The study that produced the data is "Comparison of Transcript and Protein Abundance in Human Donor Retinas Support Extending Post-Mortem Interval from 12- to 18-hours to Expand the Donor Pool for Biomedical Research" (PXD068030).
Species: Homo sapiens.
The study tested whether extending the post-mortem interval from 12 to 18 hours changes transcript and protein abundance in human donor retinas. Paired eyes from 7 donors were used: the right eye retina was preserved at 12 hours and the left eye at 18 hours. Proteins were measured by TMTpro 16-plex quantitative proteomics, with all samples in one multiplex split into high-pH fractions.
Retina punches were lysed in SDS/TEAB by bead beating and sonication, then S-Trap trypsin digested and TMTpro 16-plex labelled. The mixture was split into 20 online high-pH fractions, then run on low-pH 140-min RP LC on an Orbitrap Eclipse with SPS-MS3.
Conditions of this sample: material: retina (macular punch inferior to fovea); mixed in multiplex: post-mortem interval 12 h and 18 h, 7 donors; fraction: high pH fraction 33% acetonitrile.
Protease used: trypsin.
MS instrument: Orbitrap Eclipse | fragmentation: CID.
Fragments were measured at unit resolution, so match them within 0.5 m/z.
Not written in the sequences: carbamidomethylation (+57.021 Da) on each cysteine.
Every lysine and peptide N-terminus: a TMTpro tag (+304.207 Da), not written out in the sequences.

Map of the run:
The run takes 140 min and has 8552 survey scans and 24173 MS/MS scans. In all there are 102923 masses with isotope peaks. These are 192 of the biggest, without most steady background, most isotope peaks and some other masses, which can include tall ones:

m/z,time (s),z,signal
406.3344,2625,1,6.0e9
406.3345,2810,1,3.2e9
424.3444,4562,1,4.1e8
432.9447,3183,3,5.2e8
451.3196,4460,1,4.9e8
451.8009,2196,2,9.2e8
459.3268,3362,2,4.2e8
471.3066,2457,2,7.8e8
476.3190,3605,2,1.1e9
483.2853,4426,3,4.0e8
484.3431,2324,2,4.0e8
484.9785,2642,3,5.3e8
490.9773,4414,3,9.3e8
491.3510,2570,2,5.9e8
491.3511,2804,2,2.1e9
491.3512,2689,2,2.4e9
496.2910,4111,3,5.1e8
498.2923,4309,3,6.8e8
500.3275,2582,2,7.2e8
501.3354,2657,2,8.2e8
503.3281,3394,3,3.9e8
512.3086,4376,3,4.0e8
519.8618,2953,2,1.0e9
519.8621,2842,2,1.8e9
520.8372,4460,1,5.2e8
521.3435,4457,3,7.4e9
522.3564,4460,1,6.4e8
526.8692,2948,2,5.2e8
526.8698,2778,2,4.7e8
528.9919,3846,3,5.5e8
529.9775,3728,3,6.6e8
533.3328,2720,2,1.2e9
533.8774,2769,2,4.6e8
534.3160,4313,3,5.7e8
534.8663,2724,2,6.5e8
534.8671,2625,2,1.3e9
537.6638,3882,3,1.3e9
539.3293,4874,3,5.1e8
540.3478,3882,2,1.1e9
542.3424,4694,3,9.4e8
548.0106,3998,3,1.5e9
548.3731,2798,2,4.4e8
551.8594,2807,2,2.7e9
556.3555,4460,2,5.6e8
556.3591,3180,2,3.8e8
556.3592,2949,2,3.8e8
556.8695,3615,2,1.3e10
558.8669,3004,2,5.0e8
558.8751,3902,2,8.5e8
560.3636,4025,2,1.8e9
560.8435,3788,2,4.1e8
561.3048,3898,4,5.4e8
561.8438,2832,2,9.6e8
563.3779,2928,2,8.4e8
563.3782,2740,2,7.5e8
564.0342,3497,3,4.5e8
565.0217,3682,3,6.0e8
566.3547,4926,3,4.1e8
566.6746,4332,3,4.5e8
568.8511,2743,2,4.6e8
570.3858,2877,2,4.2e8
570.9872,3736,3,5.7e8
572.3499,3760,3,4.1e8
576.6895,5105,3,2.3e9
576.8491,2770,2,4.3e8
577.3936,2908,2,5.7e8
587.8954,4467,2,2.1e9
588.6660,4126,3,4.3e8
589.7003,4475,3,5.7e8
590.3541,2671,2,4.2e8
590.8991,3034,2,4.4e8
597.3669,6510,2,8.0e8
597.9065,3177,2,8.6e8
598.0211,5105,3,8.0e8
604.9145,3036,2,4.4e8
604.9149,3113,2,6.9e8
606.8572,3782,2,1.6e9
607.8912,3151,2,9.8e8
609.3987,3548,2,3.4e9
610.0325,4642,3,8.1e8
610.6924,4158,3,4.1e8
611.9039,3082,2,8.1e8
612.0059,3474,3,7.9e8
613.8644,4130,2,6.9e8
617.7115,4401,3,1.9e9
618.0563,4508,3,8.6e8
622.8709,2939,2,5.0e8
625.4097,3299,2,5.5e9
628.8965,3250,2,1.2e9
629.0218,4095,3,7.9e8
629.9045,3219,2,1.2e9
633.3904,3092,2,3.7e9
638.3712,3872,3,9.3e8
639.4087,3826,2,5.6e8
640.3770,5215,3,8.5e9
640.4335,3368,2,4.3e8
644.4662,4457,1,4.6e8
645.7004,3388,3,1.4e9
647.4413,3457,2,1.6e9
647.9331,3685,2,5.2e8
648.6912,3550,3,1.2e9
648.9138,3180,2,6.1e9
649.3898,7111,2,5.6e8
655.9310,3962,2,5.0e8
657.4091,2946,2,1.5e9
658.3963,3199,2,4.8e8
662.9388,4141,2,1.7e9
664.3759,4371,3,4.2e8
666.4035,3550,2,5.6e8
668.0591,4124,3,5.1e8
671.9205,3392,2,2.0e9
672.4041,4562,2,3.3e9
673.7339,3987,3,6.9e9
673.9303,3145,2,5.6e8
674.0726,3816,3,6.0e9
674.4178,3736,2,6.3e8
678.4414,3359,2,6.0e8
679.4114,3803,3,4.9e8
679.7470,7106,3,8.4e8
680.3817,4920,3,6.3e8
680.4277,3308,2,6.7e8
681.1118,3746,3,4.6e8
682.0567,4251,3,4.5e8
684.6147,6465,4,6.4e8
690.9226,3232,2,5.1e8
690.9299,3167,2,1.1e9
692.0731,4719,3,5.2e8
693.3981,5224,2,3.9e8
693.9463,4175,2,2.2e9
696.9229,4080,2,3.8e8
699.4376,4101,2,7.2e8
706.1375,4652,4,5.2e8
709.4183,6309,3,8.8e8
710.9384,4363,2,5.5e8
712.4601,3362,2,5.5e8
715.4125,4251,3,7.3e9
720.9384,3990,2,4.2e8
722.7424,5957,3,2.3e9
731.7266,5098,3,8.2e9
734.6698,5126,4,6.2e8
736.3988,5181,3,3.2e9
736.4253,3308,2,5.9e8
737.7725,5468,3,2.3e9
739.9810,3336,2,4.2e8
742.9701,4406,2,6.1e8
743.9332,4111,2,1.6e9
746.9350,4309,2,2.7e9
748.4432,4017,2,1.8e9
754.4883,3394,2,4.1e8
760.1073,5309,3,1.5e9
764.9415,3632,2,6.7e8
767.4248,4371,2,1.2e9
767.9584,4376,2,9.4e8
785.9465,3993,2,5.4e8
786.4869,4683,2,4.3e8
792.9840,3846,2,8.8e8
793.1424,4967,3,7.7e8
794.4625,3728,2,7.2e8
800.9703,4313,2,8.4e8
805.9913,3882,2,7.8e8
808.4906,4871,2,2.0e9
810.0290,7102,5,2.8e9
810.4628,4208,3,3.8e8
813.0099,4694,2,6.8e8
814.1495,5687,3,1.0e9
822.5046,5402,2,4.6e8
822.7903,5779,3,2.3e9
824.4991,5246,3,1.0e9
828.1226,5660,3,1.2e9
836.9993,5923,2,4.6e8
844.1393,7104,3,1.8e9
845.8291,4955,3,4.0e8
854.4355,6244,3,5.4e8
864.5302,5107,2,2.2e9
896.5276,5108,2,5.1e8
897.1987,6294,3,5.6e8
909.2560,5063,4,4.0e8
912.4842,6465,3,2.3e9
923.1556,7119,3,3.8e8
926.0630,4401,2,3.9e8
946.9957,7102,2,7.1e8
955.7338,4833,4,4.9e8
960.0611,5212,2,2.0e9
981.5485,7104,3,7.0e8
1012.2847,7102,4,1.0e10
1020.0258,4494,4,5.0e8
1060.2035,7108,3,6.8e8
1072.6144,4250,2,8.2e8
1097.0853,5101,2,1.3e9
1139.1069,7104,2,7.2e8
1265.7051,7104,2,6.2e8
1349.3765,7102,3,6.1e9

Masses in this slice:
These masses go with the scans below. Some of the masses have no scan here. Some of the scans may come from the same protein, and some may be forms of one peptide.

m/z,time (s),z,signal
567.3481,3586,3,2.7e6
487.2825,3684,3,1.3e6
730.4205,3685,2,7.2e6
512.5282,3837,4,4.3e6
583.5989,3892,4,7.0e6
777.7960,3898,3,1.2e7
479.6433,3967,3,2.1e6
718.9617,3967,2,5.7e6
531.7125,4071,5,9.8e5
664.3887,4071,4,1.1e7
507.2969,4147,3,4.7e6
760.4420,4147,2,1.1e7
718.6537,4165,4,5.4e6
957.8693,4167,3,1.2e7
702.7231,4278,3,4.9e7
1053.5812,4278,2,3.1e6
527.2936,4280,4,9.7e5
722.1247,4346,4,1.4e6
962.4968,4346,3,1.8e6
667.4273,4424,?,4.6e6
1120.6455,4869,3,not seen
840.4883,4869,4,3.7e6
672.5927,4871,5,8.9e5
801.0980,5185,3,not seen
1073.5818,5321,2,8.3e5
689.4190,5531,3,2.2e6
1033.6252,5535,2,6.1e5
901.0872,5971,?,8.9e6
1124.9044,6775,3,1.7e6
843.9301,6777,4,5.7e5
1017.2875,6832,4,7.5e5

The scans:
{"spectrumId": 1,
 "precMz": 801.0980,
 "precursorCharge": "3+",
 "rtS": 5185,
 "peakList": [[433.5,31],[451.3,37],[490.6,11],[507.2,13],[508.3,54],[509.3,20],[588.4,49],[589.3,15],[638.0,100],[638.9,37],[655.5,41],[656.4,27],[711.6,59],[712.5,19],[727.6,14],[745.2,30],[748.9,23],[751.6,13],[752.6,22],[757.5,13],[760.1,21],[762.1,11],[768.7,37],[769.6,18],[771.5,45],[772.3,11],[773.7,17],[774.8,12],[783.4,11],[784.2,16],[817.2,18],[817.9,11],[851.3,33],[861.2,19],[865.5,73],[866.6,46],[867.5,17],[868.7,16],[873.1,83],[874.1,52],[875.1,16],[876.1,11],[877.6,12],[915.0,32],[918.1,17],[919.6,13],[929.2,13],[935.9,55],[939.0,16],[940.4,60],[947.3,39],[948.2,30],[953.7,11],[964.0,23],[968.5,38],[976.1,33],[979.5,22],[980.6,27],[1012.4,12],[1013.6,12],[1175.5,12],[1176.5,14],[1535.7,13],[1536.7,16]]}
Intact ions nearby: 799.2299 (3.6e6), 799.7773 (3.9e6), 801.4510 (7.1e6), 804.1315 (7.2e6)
Annotated peaks:
y1 +K: 451.3
y2 +G: 508.3
y3 +F: 655.5
y5 +PI: 865.5
y5²⁺: 433.5
y6 +N: 979.5
y10²⁺: 751.6
y14²⁺: 940.4
b7: 1012.4
b8 +Y: 1175.5
b8²⁺: 588.4
b9²⁺ +V: 638.0
b10²⁺ +F: 711.6
b11 +N: 1535.7
b12²⁺ +P: 817.2
b14²⁺ +IF: 947.3
b11²⁺ or y4: 768.7
y2 iso1: 509.3
y5 iso1: 866.6
Best candidate: ESGM[Oxidation]SSLYVFNPIFGK via the M+1 peak
Conf.: secure
Close rivals: n/a
Source protein: ER membrane protein complex subunit 1 (EMC1, Q8N766)

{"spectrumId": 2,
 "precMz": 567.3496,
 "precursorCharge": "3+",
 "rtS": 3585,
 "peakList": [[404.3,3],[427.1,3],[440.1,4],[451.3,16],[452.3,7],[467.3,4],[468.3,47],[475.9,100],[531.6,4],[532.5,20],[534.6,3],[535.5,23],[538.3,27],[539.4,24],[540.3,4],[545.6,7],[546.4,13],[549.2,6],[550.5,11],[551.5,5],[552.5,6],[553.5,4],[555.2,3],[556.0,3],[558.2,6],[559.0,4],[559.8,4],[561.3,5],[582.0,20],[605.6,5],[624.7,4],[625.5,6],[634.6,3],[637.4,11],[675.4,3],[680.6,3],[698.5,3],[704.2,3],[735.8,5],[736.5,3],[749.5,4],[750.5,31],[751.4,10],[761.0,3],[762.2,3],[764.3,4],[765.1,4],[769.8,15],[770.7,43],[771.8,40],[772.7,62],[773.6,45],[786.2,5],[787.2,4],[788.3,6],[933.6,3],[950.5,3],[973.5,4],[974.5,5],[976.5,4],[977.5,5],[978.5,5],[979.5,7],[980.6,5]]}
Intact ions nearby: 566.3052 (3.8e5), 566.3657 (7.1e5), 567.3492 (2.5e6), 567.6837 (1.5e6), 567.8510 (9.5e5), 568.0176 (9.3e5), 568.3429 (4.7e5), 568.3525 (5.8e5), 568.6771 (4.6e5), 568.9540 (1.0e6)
Annotated peaks:
y1 +K: 451.3
y2 +S: 538.3
y3 +V: 637.4
y4 +L: 750.5
b5: 950.5
b5²⁺: 475.9
b6²⁺ +L: 532.5
b7²⁺ +V: 582.0
y1 iso1: 452.3
y4 iso1: 751.4
Best candidate: RFNIDLVSK
Conf.: secure
Close rivals: n/a
Source protein: Rab proteins geranylgeranyltransferase component A 1 (CHM, P24386) (or a close relative)

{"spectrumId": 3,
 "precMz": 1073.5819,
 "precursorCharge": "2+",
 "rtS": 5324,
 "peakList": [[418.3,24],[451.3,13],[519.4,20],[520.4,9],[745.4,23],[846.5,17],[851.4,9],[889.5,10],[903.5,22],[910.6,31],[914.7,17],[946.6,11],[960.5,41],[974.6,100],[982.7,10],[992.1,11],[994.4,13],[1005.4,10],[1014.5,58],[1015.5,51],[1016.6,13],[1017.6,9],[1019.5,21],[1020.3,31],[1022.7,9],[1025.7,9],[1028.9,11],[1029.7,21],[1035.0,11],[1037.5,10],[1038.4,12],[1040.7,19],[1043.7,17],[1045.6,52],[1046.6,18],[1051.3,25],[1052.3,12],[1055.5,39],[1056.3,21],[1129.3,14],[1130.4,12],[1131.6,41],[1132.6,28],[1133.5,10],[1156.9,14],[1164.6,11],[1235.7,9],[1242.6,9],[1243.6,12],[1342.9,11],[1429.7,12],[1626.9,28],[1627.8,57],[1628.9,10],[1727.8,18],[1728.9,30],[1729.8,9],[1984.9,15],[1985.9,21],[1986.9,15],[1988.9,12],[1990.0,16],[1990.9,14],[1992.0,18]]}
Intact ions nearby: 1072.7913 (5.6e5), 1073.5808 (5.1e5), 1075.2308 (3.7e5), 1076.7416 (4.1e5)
Annotated peaks:
y8: 851.4
y9 +Y: 1014.5
y11 +LD: 1242.6
y15: 1626.9
y16 +T: 1727.8
b1 +L: 418.3
b2 +T: 519.4
b6: 903.5
b7 +L: 1016.6
b8 +D: 1131.6
b2 iso1: 520.4
b7 iso1: 1017.6
b8 iso1: 1132.6
Best candidate: LTPTSVLDYFGTGSVQR via the M+1 peak
Conf.: probable
Close rivals: n/a
Source protein: Replication factor C subunit 1 (RFC1, P35251)

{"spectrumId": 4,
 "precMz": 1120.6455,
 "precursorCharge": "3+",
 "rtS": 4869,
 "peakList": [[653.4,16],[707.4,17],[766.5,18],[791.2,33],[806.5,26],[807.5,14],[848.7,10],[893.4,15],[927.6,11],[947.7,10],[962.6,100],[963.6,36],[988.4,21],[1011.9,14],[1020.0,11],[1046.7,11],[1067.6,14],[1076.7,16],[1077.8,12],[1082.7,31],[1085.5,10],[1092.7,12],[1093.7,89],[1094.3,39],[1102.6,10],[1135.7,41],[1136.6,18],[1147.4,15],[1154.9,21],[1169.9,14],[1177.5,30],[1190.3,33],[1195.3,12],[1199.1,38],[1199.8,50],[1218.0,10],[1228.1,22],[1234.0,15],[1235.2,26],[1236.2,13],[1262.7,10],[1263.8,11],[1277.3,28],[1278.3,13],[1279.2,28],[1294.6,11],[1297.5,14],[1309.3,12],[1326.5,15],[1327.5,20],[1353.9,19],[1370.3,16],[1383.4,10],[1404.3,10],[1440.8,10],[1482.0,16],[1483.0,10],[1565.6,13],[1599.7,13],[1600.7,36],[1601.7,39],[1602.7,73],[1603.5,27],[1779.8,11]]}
Annotated peaks:
y3 +TTK: 653.4
y4 +L: 766.5
y6 +PV: 962.6
y8 +SK: 1482.0
y9²⁺ +V: 791.2
y12²⁺ +ASD: 927.6
y17²⁺: 1177.5
y18²⁺ +L: 1234.0
y19²⁺ +S: 1277.3
y21²⁺ +LV: 1383.4
b4: 707.4
b5 +V: 806.5
b6 +S: 893.4
b8 +LE: 1135.7
b18²⁺: 1199.1
b20²⁺ +PV: 1297.5
b21²⁺ +L: 1353.9
b22²⁺ +T: 1404.3
b18-H2O²⁺: 1190.3
y10²⁺ or y5-NH3: 848.7
b5 iso1: 807.5
y6 iso1: 963.6
b8 iso1: 1136.6
y8 iso1: 1483.0
Best candidate: MGTLVSLEPSSVASDVSKPVLTTK via the M+1 peak
Conf.: secure
Close rivals: n/a
Source protein: Proteasome assembly chaperone 3 (PSMG3, Q9BT73)

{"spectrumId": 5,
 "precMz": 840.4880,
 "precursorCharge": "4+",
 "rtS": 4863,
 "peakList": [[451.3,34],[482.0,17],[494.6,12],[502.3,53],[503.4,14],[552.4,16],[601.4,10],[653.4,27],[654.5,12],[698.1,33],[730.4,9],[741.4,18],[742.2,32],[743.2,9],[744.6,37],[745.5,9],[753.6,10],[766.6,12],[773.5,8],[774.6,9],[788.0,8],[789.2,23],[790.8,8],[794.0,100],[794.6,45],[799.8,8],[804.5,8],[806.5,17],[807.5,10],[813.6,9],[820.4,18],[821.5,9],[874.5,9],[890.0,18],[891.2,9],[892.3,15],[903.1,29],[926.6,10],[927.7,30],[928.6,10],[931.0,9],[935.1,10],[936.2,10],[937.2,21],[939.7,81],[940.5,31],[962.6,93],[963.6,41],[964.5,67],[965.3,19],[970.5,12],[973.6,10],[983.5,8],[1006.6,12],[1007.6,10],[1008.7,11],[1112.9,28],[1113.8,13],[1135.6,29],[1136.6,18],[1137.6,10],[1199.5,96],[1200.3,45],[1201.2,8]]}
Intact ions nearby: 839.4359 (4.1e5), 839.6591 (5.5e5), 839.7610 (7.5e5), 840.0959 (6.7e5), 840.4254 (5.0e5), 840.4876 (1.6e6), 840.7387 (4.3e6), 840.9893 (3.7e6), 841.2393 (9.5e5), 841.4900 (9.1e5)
Annotated peaks:
y1 +K: 451.3
y2 +T: 552.4
y3 +T: 653.4
y4 +L: 766.6
y6 +PV: 962.6
y6²⁺: 482.0
y7²⁺ +K: 698.1
y9²⁺ +VS: 790.8
y12²⁺ +ASD: 927.7
y16²⁺: 1112.9
y16³⁺: 742.2
b5: 806.5
b7 +SL: 1006.6
b8 +E: 1135.6
b12²⁺: 753.6
b13²⁺ +A: 789.2
b15²⁺ +SD: 890.0
b16²⁺ +V: 939.7
b17²⁺ +S: 983.5
b18²⁺ +K: 1199.5
b12-H2O²⁺: 744.6
y3 iso1: 654.5
b5 iso1: 807.5
y6 iso1: 963.6
b8 iso1: 1136.6
Best candidate: MGTLVSLEPSSVASDVSKPVLTTK
Conf.: secure
Close rivals: n/a
Source protein: Proteasome assembly chaperone 3 (PSMG3, Q9BT73)

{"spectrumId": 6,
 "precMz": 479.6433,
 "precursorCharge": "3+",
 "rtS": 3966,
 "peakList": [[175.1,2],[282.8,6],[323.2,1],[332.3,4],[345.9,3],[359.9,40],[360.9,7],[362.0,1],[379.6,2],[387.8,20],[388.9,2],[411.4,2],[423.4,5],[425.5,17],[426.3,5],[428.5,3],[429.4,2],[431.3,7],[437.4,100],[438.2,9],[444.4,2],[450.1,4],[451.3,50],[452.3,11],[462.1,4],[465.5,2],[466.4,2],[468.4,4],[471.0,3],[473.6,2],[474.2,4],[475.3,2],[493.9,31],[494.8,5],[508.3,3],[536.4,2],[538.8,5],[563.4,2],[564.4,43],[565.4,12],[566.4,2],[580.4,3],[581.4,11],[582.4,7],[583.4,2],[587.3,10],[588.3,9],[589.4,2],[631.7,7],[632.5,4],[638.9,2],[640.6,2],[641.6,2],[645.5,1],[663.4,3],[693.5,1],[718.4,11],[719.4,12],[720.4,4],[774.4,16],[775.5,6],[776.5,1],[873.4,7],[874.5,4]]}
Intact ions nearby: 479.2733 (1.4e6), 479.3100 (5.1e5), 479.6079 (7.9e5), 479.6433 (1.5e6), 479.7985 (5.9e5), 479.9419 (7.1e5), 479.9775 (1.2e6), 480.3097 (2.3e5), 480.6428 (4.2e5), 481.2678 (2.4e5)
Annotated peaks:
y1 +K: 451.3
y2 +I: 564.4
y3 +V: 663.4
y3²⁺: 332.3
b4: 774.4
b4²⁺: 387.8
b5 +V: 873.4
b6²⁺ +I: 493.9
b5²⁺ or y5²⁺: 437.4
y1 iso1: 452.3
y2 iso1: 565.4
b4 iso1: 775.5
b5 iso1: 874.5
Best candidate: VCPLVIK
Conf.: secure
Close rivals: n/a
Source protein: Protein MON2 homolog (MON2, Q7Z3U7)

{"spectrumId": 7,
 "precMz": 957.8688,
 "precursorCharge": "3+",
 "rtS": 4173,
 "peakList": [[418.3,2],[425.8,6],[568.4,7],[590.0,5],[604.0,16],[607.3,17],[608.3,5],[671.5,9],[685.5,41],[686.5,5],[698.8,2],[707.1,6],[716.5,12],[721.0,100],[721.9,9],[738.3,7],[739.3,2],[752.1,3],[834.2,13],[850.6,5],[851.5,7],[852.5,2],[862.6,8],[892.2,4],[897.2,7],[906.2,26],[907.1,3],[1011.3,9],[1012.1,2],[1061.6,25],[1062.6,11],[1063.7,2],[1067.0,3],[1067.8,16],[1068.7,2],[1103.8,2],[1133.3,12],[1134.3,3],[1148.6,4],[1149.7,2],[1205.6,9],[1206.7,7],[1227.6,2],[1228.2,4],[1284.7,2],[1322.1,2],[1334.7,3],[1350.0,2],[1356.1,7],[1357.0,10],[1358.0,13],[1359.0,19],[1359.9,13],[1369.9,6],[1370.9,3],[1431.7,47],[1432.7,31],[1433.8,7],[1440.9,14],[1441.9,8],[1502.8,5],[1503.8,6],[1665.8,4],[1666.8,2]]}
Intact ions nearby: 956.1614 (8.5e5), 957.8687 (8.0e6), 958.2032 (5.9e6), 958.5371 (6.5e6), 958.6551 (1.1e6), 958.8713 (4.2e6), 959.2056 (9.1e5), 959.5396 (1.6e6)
Annotated peaks:
y5: 607.3
y6 +M: 738.3
y7 +L: 851.5
y9 +PI: 1061.6
y10 +S: 1148.6
y11 +G: 1205.6
y12 +E: 1334.7
y13 +P: 1431.7
y13²⁺: 716.5
y14 +A: 1502.8
y14²⁺: 752.1
y15 +Y: 1665.8
y20²⁺: 1227.6
b1 +L: 418.3
b2 +K: 850.6
b2²⁺: 425.8
b5²⁺ +PST: 568.4
b7 +AY: 1369.9
b7²⁺: 685.5
b8 +A: 1440.9
b8²⁺: 721.0
b10²⁺ +PE: 834.2
b11²⁺ +G: 862.6
b12²⁺ +S: 906.2
b14²⁺ +PI: 1011.3
b15²⁺ +L: 1067.8
b16²⁺ +M: 1133.3
y5 iso1: 608.3
y6 iso1: 739.3
y7 iso1: 852.5
y9 iso1: 1062.6
y10 iso1: 1149.7
b7 iso1: 1370.9
y13 iso1: 1432.7
b8 iso1: 1441.9
y14 iso1: 1503.8
Best candidate: LKPSTAYAPEGSPILMPAYTR
Conf.: secure
Close rivals: n/a
Source protein: Oxaloacetate tautomerase FAHD1, mitochondrial (FAHD1, Q6P587)

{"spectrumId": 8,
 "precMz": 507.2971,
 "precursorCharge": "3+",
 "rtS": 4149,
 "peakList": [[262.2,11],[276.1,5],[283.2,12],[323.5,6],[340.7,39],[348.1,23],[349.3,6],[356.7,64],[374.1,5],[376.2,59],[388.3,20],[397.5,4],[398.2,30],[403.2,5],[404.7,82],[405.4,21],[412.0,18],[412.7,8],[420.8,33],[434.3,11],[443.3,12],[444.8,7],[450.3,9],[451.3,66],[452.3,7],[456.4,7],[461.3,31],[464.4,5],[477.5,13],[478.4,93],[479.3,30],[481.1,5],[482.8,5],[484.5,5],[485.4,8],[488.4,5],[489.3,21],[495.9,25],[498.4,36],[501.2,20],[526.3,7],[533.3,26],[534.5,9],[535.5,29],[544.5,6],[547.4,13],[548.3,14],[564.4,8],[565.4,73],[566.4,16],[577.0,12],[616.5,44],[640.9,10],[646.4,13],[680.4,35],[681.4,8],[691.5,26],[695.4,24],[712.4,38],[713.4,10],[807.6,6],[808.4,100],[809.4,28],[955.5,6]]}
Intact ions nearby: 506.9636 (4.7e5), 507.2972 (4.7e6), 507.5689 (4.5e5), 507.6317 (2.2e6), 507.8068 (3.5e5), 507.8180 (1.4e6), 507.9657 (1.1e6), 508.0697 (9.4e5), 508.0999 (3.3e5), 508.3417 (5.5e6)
Annotated peaks:
y1 +K: 451.3
y2 +N: 565.4
y2²⁺: 283.2
y3 +F: 712.4
y3²⁺: 356.7
y4²⁺ +Q: 420.8
b2 +DL: 533.3
b3 +F: 680.4
b4 +Q: 808.4
b4²⁺: 404.7
b5 +F: 955.5
b5²⁺: 478.4
b6²⁺ +N: 535.5
y1-NH3: 434.3
y2-H2O: 547.4
y2-NH3: 548.3
y3-NH3: 695.4
b6-H2O²⁺: 526.3
y1 iso1: 452.3
y2 iso1: 566.4
b3 iso1: 681.4
y3 iso1: 713.4
b4 iso1: 809.4
Best candidate: DLFQFNK
Conf.: probable
Close rivals: n/a
Source protein: LLGL scribble cell polarity complex component 2 (LLGL2, Q6P1M3)

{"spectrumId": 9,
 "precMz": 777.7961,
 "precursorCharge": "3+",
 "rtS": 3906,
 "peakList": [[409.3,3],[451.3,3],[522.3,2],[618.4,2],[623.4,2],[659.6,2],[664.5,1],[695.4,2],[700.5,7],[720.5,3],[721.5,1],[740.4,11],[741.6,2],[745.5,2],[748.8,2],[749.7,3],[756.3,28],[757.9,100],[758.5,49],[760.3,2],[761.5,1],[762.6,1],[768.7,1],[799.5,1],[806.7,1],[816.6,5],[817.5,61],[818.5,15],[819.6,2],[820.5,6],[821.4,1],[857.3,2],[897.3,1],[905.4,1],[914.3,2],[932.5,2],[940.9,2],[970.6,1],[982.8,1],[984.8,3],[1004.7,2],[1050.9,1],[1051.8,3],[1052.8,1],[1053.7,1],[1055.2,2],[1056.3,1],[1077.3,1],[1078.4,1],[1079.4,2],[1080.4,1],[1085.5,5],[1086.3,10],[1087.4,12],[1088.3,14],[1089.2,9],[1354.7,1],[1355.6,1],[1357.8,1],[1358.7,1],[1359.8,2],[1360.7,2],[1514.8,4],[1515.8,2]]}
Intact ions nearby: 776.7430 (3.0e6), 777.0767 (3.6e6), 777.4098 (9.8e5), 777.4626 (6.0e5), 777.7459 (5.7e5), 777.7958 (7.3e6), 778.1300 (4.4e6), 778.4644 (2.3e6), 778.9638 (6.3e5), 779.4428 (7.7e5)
Annotated peaks:
y1 +K: 451.3
y4 +PTA: 720.5
y5 +P: 817.5
y5²⁺: 409.3
y8²⁺ +FKD: 756.3
b5: 820.5
b7²⁺ +FK: 700.5
b8 +D: 1514.8
b8²⁺: 757.9
y4 iso1: 721.5
y5 iso1: 818.5
b5 iso1: 821.4
b8 iso1: 1515.8
Best candidate: SLISDFKDPPTAK
Conf.: secure
Close rivals: n/a
Source protein: Syntaxin-binding protein 1 (STXBP1, P61764)

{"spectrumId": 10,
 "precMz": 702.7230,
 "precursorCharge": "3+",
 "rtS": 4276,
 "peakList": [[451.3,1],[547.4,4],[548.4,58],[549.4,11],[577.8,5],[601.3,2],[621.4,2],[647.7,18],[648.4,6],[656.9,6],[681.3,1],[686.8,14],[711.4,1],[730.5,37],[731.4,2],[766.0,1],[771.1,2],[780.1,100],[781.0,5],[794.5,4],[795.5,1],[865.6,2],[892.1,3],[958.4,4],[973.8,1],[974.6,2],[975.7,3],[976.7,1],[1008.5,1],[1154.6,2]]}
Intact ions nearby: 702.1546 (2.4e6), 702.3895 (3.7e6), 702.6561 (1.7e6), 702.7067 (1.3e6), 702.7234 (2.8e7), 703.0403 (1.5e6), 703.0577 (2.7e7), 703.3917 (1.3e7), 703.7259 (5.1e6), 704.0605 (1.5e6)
Annotated peaks:
y2 +PK: 548.4
y4 +FV: 794.5
y5 +A: 865.6
b4: 711.4
b6 +SC: 958.4
b8 +PV: 1154.6
b8²⁺: 577.8
b10²⁺ +SA: 656.9
b11²⁺ +F: 730.5
b12²⁺ +V: 780.1
b12-H2O²⁺: 771.1
b10-H2O²⁺ or y3: 647.7
y2 iso1: 549.4
y4 iso1: 795.5
Best candidate: SFTASCPVSAFVPK
Conf.: secure
Close rivals: n/a
Source protein: Oxaloacetate tautomerase FAHD1, mitochondrial (FAHD1, Q6P587)

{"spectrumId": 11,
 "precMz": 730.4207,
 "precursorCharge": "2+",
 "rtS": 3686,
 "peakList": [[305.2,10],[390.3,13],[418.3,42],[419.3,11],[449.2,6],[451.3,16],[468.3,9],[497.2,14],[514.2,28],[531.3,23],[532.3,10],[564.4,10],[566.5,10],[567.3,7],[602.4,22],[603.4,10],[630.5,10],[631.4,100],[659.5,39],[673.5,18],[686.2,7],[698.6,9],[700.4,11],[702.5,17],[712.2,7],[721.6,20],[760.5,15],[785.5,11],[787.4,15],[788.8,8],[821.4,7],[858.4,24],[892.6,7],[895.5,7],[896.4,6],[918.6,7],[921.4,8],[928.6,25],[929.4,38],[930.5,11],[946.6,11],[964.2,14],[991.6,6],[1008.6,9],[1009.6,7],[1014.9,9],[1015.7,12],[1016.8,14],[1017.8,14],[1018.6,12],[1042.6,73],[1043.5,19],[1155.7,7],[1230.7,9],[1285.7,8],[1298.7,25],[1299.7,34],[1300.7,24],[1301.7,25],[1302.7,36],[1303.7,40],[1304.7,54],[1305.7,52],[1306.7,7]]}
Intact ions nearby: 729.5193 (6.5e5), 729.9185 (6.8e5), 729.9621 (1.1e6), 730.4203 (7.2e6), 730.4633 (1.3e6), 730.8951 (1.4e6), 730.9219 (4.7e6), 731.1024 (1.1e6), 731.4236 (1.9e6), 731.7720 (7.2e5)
Annotated peaks:
y4: 514.2
y5 +W: 700.4
y6 +S: 787.4
y7 +A: 858.4
y8 +A: 929.4
y9 +L: 1042.6
b1 +I: 418.3
b2 +L: 531.3
b3 +A: 602.4
b4 +A: 673.5
b5 +S: 760.5
b6 +W: 946.6
b9 +PQN: 1285.7
y4-NH3: 497.2
b6-H2O: 928.6
a1: 390.3
a6: 918.6
precursor-H2O²⁺: 721.6
b1 iso1: 419.3
b2 iso1: 532.3
b3 iso1: 603.4
y8 iso1: 930.5
Best candidate: ILAASWPQNR
Conf.: secure
Close rivals: n/a
Source protein: DNA repair protein complementing XP-C cells (XPC, Q01831)

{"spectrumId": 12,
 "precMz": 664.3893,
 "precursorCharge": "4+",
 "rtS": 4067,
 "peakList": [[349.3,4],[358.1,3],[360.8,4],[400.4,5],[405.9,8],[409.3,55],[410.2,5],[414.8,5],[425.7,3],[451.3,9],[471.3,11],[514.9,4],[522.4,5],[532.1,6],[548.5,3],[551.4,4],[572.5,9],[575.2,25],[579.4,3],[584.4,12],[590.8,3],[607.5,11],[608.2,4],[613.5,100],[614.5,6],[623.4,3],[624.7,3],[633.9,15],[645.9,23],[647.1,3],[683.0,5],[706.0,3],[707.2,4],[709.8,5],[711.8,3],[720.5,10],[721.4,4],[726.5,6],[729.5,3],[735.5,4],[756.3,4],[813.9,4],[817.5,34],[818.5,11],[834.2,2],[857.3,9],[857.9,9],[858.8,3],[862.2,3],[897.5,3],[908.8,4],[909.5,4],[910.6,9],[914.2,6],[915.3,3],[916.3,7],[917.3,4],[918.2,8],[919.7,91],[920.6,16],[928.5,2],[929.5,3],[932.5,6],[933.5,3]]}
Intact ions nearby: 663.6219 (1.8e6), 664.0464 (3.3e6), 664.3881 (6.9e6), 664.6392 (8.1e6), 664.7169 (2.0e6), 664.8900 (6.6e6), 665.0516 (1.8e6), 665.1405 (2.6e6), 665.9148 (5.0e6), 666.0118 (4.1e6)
Compared with scan 9, the neutral mass is about 323.16 Da heavier. Shared peaks include that scan's y1, y4, y5 and y5²⁺. Moved by the same mass, divided by the ion's charge: that scan's b8²⁺ to 919.7 (b11²⁺ here).
Annotated peaks:
y1 +K: 451.3
y2 +A: 522.4
y3 +T: 623.4
y4 +P: 720.5
y5 +P: 817.5
y5²⁺: 409.3
y6 +D: 932.5
y10²⁺: 857.9
b6²⁺: 471.3
b8²⁺ +SD: 572.5
b10³⁺ +FK: 575.2
b11²⁺ +D: 919.7
b11³⁺: 613.5
b11-H2O²⁺: 910.6
b9²⁺ or b12³⁺: 645.9
y4 iso1: 721.4
y5 iso1: 818.5
y6 iso1: 933.5
Best candidate: SVHSLISDFKDPPTAK
Conf.: secure
Close rivals: n/a
Source protein: Syntaxin-binding protein 1 (STXBP1, P61764)

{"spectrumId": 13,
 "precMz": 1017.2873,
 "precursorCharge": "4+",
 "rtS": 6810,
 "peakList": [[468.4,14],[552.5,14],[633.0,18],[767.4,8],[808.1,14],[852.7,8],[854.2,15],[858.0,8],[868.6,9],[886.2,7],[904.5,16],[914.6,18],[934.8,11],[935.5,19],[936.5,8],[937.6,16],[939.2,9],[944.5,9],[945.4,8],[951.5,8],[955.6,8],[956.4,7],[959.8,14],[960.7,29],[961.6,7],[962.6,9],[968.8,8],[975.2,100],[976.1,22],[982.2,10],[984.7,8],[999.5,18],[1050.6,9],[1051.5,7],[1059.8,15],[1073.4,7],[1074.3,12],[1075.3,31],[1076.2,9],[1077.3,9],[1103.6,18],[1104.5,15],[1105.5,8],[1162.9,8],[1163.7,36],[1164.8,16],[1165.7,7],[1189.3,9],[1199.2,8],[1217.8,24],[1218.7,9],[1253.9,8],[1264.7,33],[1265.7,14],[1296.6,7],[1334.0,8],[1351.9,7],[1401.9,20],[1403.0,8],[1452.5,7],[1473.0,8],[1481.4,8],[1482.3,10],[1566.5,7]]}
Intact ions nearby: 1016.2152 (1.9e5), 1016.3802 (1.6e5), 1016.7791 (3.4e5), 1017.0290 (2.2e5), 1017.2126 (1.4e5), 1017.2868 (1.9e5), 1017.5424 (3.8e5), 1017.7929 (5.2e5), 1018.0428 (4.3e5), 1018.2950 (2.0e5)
Annotated peaks:
y6: 914.6
y15²⁺: 975.2
y17²⁺ +LS: 1075.3
y19²⁺ +DL: 1189.3
y20²⁺ +G: 1217.8
y22²⁺ +SA: 1296.6
y24²⁺ +PI: 1401.9
y25²⁺ +T: 1452.5
y25³⁺: 968.8
b6: 937.6
b7 +L: 1050.6
b8 +I: 1163.7
b9 +T: 1264.7
b9²⁺: 633.0
b16²⁺: 959.8
b18²⁺ +LS: 1059.8
b7 iso1: 1051.5
b8 iso1: 1164.8
b9 iso1: 1265.7
Best candidate: VTTAMELITPISAGDLLSPDSVLSCLYPGDHGK
Conf.: probable
Close rivals: n/a
Source protein: THO complex subunit 5 (THOC5, Q13769)

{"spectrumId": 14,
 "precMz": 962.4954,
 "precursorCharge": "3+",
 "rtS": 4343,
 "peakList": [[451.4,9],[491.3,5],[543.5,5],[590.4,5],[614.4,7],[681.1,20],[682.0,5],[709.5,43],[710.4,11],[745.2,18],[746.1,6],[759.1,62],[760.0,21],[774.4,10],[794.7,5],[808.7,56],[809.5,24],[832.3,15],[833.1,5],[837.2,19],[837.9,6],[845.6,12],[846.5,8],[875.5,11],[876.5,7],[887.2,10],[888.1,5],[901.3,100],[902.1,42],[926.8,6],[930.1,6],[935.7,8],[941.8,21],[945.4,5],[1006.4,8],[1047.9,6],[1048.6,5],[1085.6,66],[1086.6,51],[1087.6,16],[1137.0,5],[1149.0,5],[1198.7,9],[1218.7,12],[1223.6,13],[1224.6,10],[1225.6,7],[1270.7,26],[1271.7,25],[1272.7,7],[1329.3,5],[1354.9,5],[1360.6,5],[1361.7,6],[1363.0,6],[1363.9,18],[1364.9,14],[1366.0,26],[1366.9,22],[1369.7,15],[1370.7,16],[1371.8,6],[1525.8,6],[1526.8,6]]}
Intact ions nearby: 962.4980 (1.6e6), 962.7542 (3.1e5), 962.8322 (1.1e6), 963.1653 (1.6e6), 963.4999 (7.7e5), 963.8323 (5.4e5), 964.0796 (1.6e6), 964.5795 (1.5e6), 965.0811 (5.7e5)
Annotated peaks:
y1 +K: 451.4
y2 +Y: 614.4
y3 +C: 774.4
y4 +T: 875.5
y6 +PL: 1085.6
y6²⁺: 543.5
y8 +GQ: 1270.7
y9 +V: 1369.7
y11 +GV: 1525.8
y12²⁺ +H: 832.3
b1 +W: 491.3
b2 +V: 590.4
b7: 1223.6
b8 +H: 1360.6
b8²⁺: 681.1
b9²⁺ +G: 709.5
b10²⁺ +V: 759.1
b11²⁺ +V: 808.7
b12²⁺ +G: 837.2
b13²⁺ +Q: 901.3
b15²⁺ +PL: 1006.4
y4 iso1: 876.5
y6 iso1: 1086.6
b7 iso1: 1224.6
y8 iso1: 1271.7
y9 iso1: 1370.7
y11 iso1: 1526.8
Best candidate: WVCVDCVHGVVGQPLTCYK
Conf.: secure
Close rivals: n/a
Source protein: DNA repair protein complementing XP-C cells (XPC, Q01831)

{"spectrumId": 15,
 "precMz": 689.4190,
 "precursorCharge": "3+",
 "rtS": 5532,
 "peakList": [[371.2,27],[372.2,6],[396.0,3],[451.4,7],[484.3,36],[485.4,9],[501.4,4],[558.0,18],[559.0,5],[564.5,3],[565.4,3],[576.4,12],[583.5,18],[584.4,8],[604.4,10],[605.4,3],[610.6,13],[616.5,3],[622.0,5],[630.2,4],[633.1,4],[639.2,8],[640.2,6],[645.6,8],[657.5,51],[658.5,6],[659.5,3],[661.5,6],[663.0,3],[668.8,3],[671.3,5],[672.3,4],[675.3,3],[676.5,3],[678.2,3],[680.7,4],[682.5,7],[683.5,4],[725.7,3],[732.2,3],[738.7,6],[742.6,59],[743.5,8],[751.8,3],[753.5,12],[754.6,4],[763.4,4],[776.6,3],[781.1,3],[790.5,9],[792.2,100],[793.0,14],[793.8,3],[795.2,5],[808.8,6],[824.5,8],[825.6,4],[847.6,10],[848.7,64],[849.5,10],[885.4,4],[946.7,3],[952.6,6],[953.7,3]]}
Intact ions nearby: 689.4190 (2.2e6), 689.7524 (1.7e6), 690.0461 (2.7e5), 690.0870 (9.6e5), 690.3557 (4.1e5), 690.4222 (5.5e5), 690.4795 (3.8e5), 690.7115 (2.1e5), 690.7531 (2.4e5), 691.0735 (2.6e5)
Annotated peaks:
y3 +PVR: 371.2
y4 +L: 484.3
y5 +V: 583.5
y6 +V: 682.5
y7 +A: 753.5
y8 +A: 824.5
y9 +Q: 952.6
y12²⁺ +PGL: 610.6
b3 +SLV: 604.4
b4 +W: 790.5
b5 +G: 847.6
b8²⁺ +PGL: 558.0
b10²⁺ +QA: 657.5
b12²⁺ +AV: 742.6
b13²⁺ +V: 792.2
b14²⁺ +L: 848.7
y5-H2O: 565.4
a3: 576.4
y3 iso1: 372.2
y4 iso1: 485.4
y5 iso1: 584.4
b3 iso1: 605.4
y7 iso1: 754.6
y8 iso1: 825.6
y9 iso1: 953.7
Best candidate: SLVWGPGLQAAVVLPVR
Conf.: secure
Close rivals: n/a
Source protein: Protein O-glucosyltransferase 3 (POGLUT3, Q7Z4H8)

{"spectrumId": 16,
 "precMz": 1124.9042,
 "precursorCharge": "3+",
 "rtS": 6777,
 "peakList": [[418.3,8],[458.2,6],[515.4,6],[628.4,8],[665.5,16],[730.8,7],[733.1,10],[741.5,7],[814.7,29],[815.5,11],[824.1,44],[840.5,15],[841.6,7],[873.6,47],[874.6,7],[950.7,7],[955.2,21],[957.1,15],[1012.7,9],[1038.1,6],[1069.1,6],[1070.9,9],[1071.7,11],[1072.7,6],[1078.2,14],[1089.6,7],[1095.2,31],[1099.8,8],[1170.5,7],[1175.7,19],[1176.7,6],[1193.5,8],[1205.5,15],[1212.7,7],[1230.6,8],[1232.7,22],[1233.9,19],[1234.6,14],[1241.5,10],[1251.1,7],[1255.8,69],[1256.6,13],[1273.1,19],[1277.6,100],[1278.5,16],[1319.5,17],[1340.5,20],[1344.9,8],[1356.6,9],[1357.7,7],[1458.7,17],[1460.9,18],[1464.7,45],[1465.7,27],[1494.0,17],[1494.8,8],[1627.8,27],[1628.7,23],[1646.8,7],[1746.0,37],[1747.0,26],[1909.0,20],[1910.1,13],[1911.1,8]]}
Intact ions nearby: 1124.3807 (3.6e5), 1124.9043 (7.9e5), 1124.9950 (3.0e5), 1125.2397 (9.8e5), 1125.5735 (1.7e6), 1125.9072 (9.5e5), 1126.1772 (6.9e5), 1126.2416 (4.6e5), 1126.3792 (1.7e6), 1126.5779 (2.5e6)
Annotated peaks:
y4: 458.2
y13: 1464.7
y13²⁺: 733.1
y14 +Y: 1627.8
y14²⁺: 814.7
y16²⁺ +WV: 957.1
y18²⁺ +PM: 1070.9
y19²⁺ +G: 1099.8
b1 +I: 418.3
b2 +P: 515.4
b3 +I: 628.4
b4 +I: 741.5
b5 +V: 840.5
b7 +GD: 1012.7
b8 +Y: 1175.7
b9 +G: 1232.7
b10²⁺ +P: 665.5
b11 +M: 1460.9
b12 +W: 1646.8
b12²⁺: 824.1
b13 +V: 1746.0
b13²⁺: 873.6
b14 +Y: 1909.0
b14²⁺: 955.2
b23²⁺: 1458.7
b24²⁺ +A: 1494.0
b19-H2O²⁺: 1212.7
b5 iso1: 841.6
b8 iso1: 1176.7
b9 iso1: 1233.9
y13 iso1: 1465.7
y14 iso1: 1628.7
b13 iso1: 1747.0
b14 iso1: 1910.1
Best candidate: IPIIVGDYGPMWVYPTSTFDCVVADPR
Conf.: secure
Close rivals: n/a
Source protein: Sorting nexin-9 (SNX9, Q9Y5X1)

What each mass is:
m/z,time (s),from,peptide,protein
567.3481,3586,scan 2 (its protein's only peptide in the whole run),RFNIDLVSK,CHM (or a close relative) (rests on one peptide)
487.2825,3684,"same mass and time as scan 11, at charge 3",ILAASWPQNR,XPC
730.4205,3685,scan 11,ILAASWPQNR,XPC
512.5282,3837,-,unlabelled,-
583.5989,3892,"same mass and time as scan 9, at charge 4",SLISDFKDPPTAK,STXBP1
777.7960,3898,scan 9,SLISDFKDPPTAK,STXBP1
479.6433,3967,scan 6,VCPLVIK,MON2
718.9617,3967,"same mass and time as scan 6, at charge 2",VCPLVIK,MON2
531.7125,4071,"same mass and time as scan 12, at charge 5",SVHSLISDFKDPPTAK,STXBP1
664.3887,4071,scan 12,SVHSLISDFKDPPTAK,STXBP1
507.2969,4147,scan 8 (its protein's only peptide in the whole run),DLFQFNK,LLGL2 (rests on one peptide)
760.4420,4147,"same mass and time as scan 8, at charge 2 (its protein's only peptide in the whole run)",DLFQFNK,LLGL2 (rests on one peptide)
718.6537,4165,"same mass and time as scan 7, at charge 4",LKPSTAYAPEGSPILMPAYTR,FAHD1
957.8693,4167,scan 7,LKPSTAYAPEGSPILMPAYTR,FAHD1
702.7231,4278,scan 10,SFTASCPVSAFVPK,FAHD1
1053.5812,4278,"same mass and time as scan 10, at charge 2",SFTASCPVSAFVPK,FAHD1
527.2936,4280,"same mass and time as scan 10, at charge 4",SFTASCPVSAFVPK,FAHD1
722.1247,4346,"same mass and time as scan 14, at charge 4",WVCVDCVHGVVGQPLTCYK,XPC
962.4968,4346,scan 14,WVCVDCVHGVVGQPLTCYK,XPC
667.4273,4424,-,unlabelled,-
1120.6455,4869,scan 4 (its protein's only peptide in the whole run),MGTLVSLEPSSVASDVSKPVLTTK via the M+1 peak,PSMG3 (rests on one peptide)
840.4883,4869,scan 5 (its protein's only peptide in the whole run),MGTLVSLEPSSVASDVSKPVLTTK,PSMG3 (rests on one peptide)
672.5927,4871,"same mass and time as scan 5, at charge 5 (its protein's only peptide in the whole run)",MGTLVSLEPSSVASDVSKPVLTTK,PSMG3 (rests on one peptide)
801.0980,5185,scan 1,ESGM[Oxidation]SSLYVFNPIFGK via the M+1 peak,EMC1
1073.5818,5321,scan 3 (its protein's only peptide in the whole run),LTPTSVLDYFGTGSVQR via the M+1 peak,RFC1 (rests on one peptide)
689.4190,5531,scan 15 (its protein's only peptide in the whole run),SLVWGPGLQAAVVLPVR,POGLUT3 (rests on one peptide)
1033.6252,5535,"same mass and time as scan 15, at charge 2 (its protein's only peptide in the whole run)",SLVWGPGLQAAVVLPVR,POGLUT3 (rests on one peptide)
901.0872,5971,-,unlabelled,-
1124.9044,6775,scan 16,IPIIVGDYGPMWVYPTSTFDCVVADPR,SNX9
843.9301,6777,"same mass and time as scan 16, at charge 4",IPIIVGDYGPMWVYPTSTFDCVVADPR,SNX9
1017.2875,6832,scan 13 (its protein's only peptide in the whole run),VTTAMELITPISAGDLLSPDSVLSCLYPGDHGK,THOC5 (rests on one peptide)

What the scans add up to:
- Scans 7 and 10: 2 peptides of Oxaloacetate tautomerase FAHD1, mitochondrial (FAHD1, Q6P587). These scans cover residues 43-63 and 121-134 of its 221 residues.
- Scans 9 and 12: 2 peptides of Syntaxin-binding protein 1 (STXBP1, P61764). These scans cover residues 83-98 of its 594 residues.
- Scans 11 and 14: 2 peptides of DNA repair protein complementing XP-C cells (XPC, Q01831). These scans cover residues 542-560 and 899-908 of its 940 residues.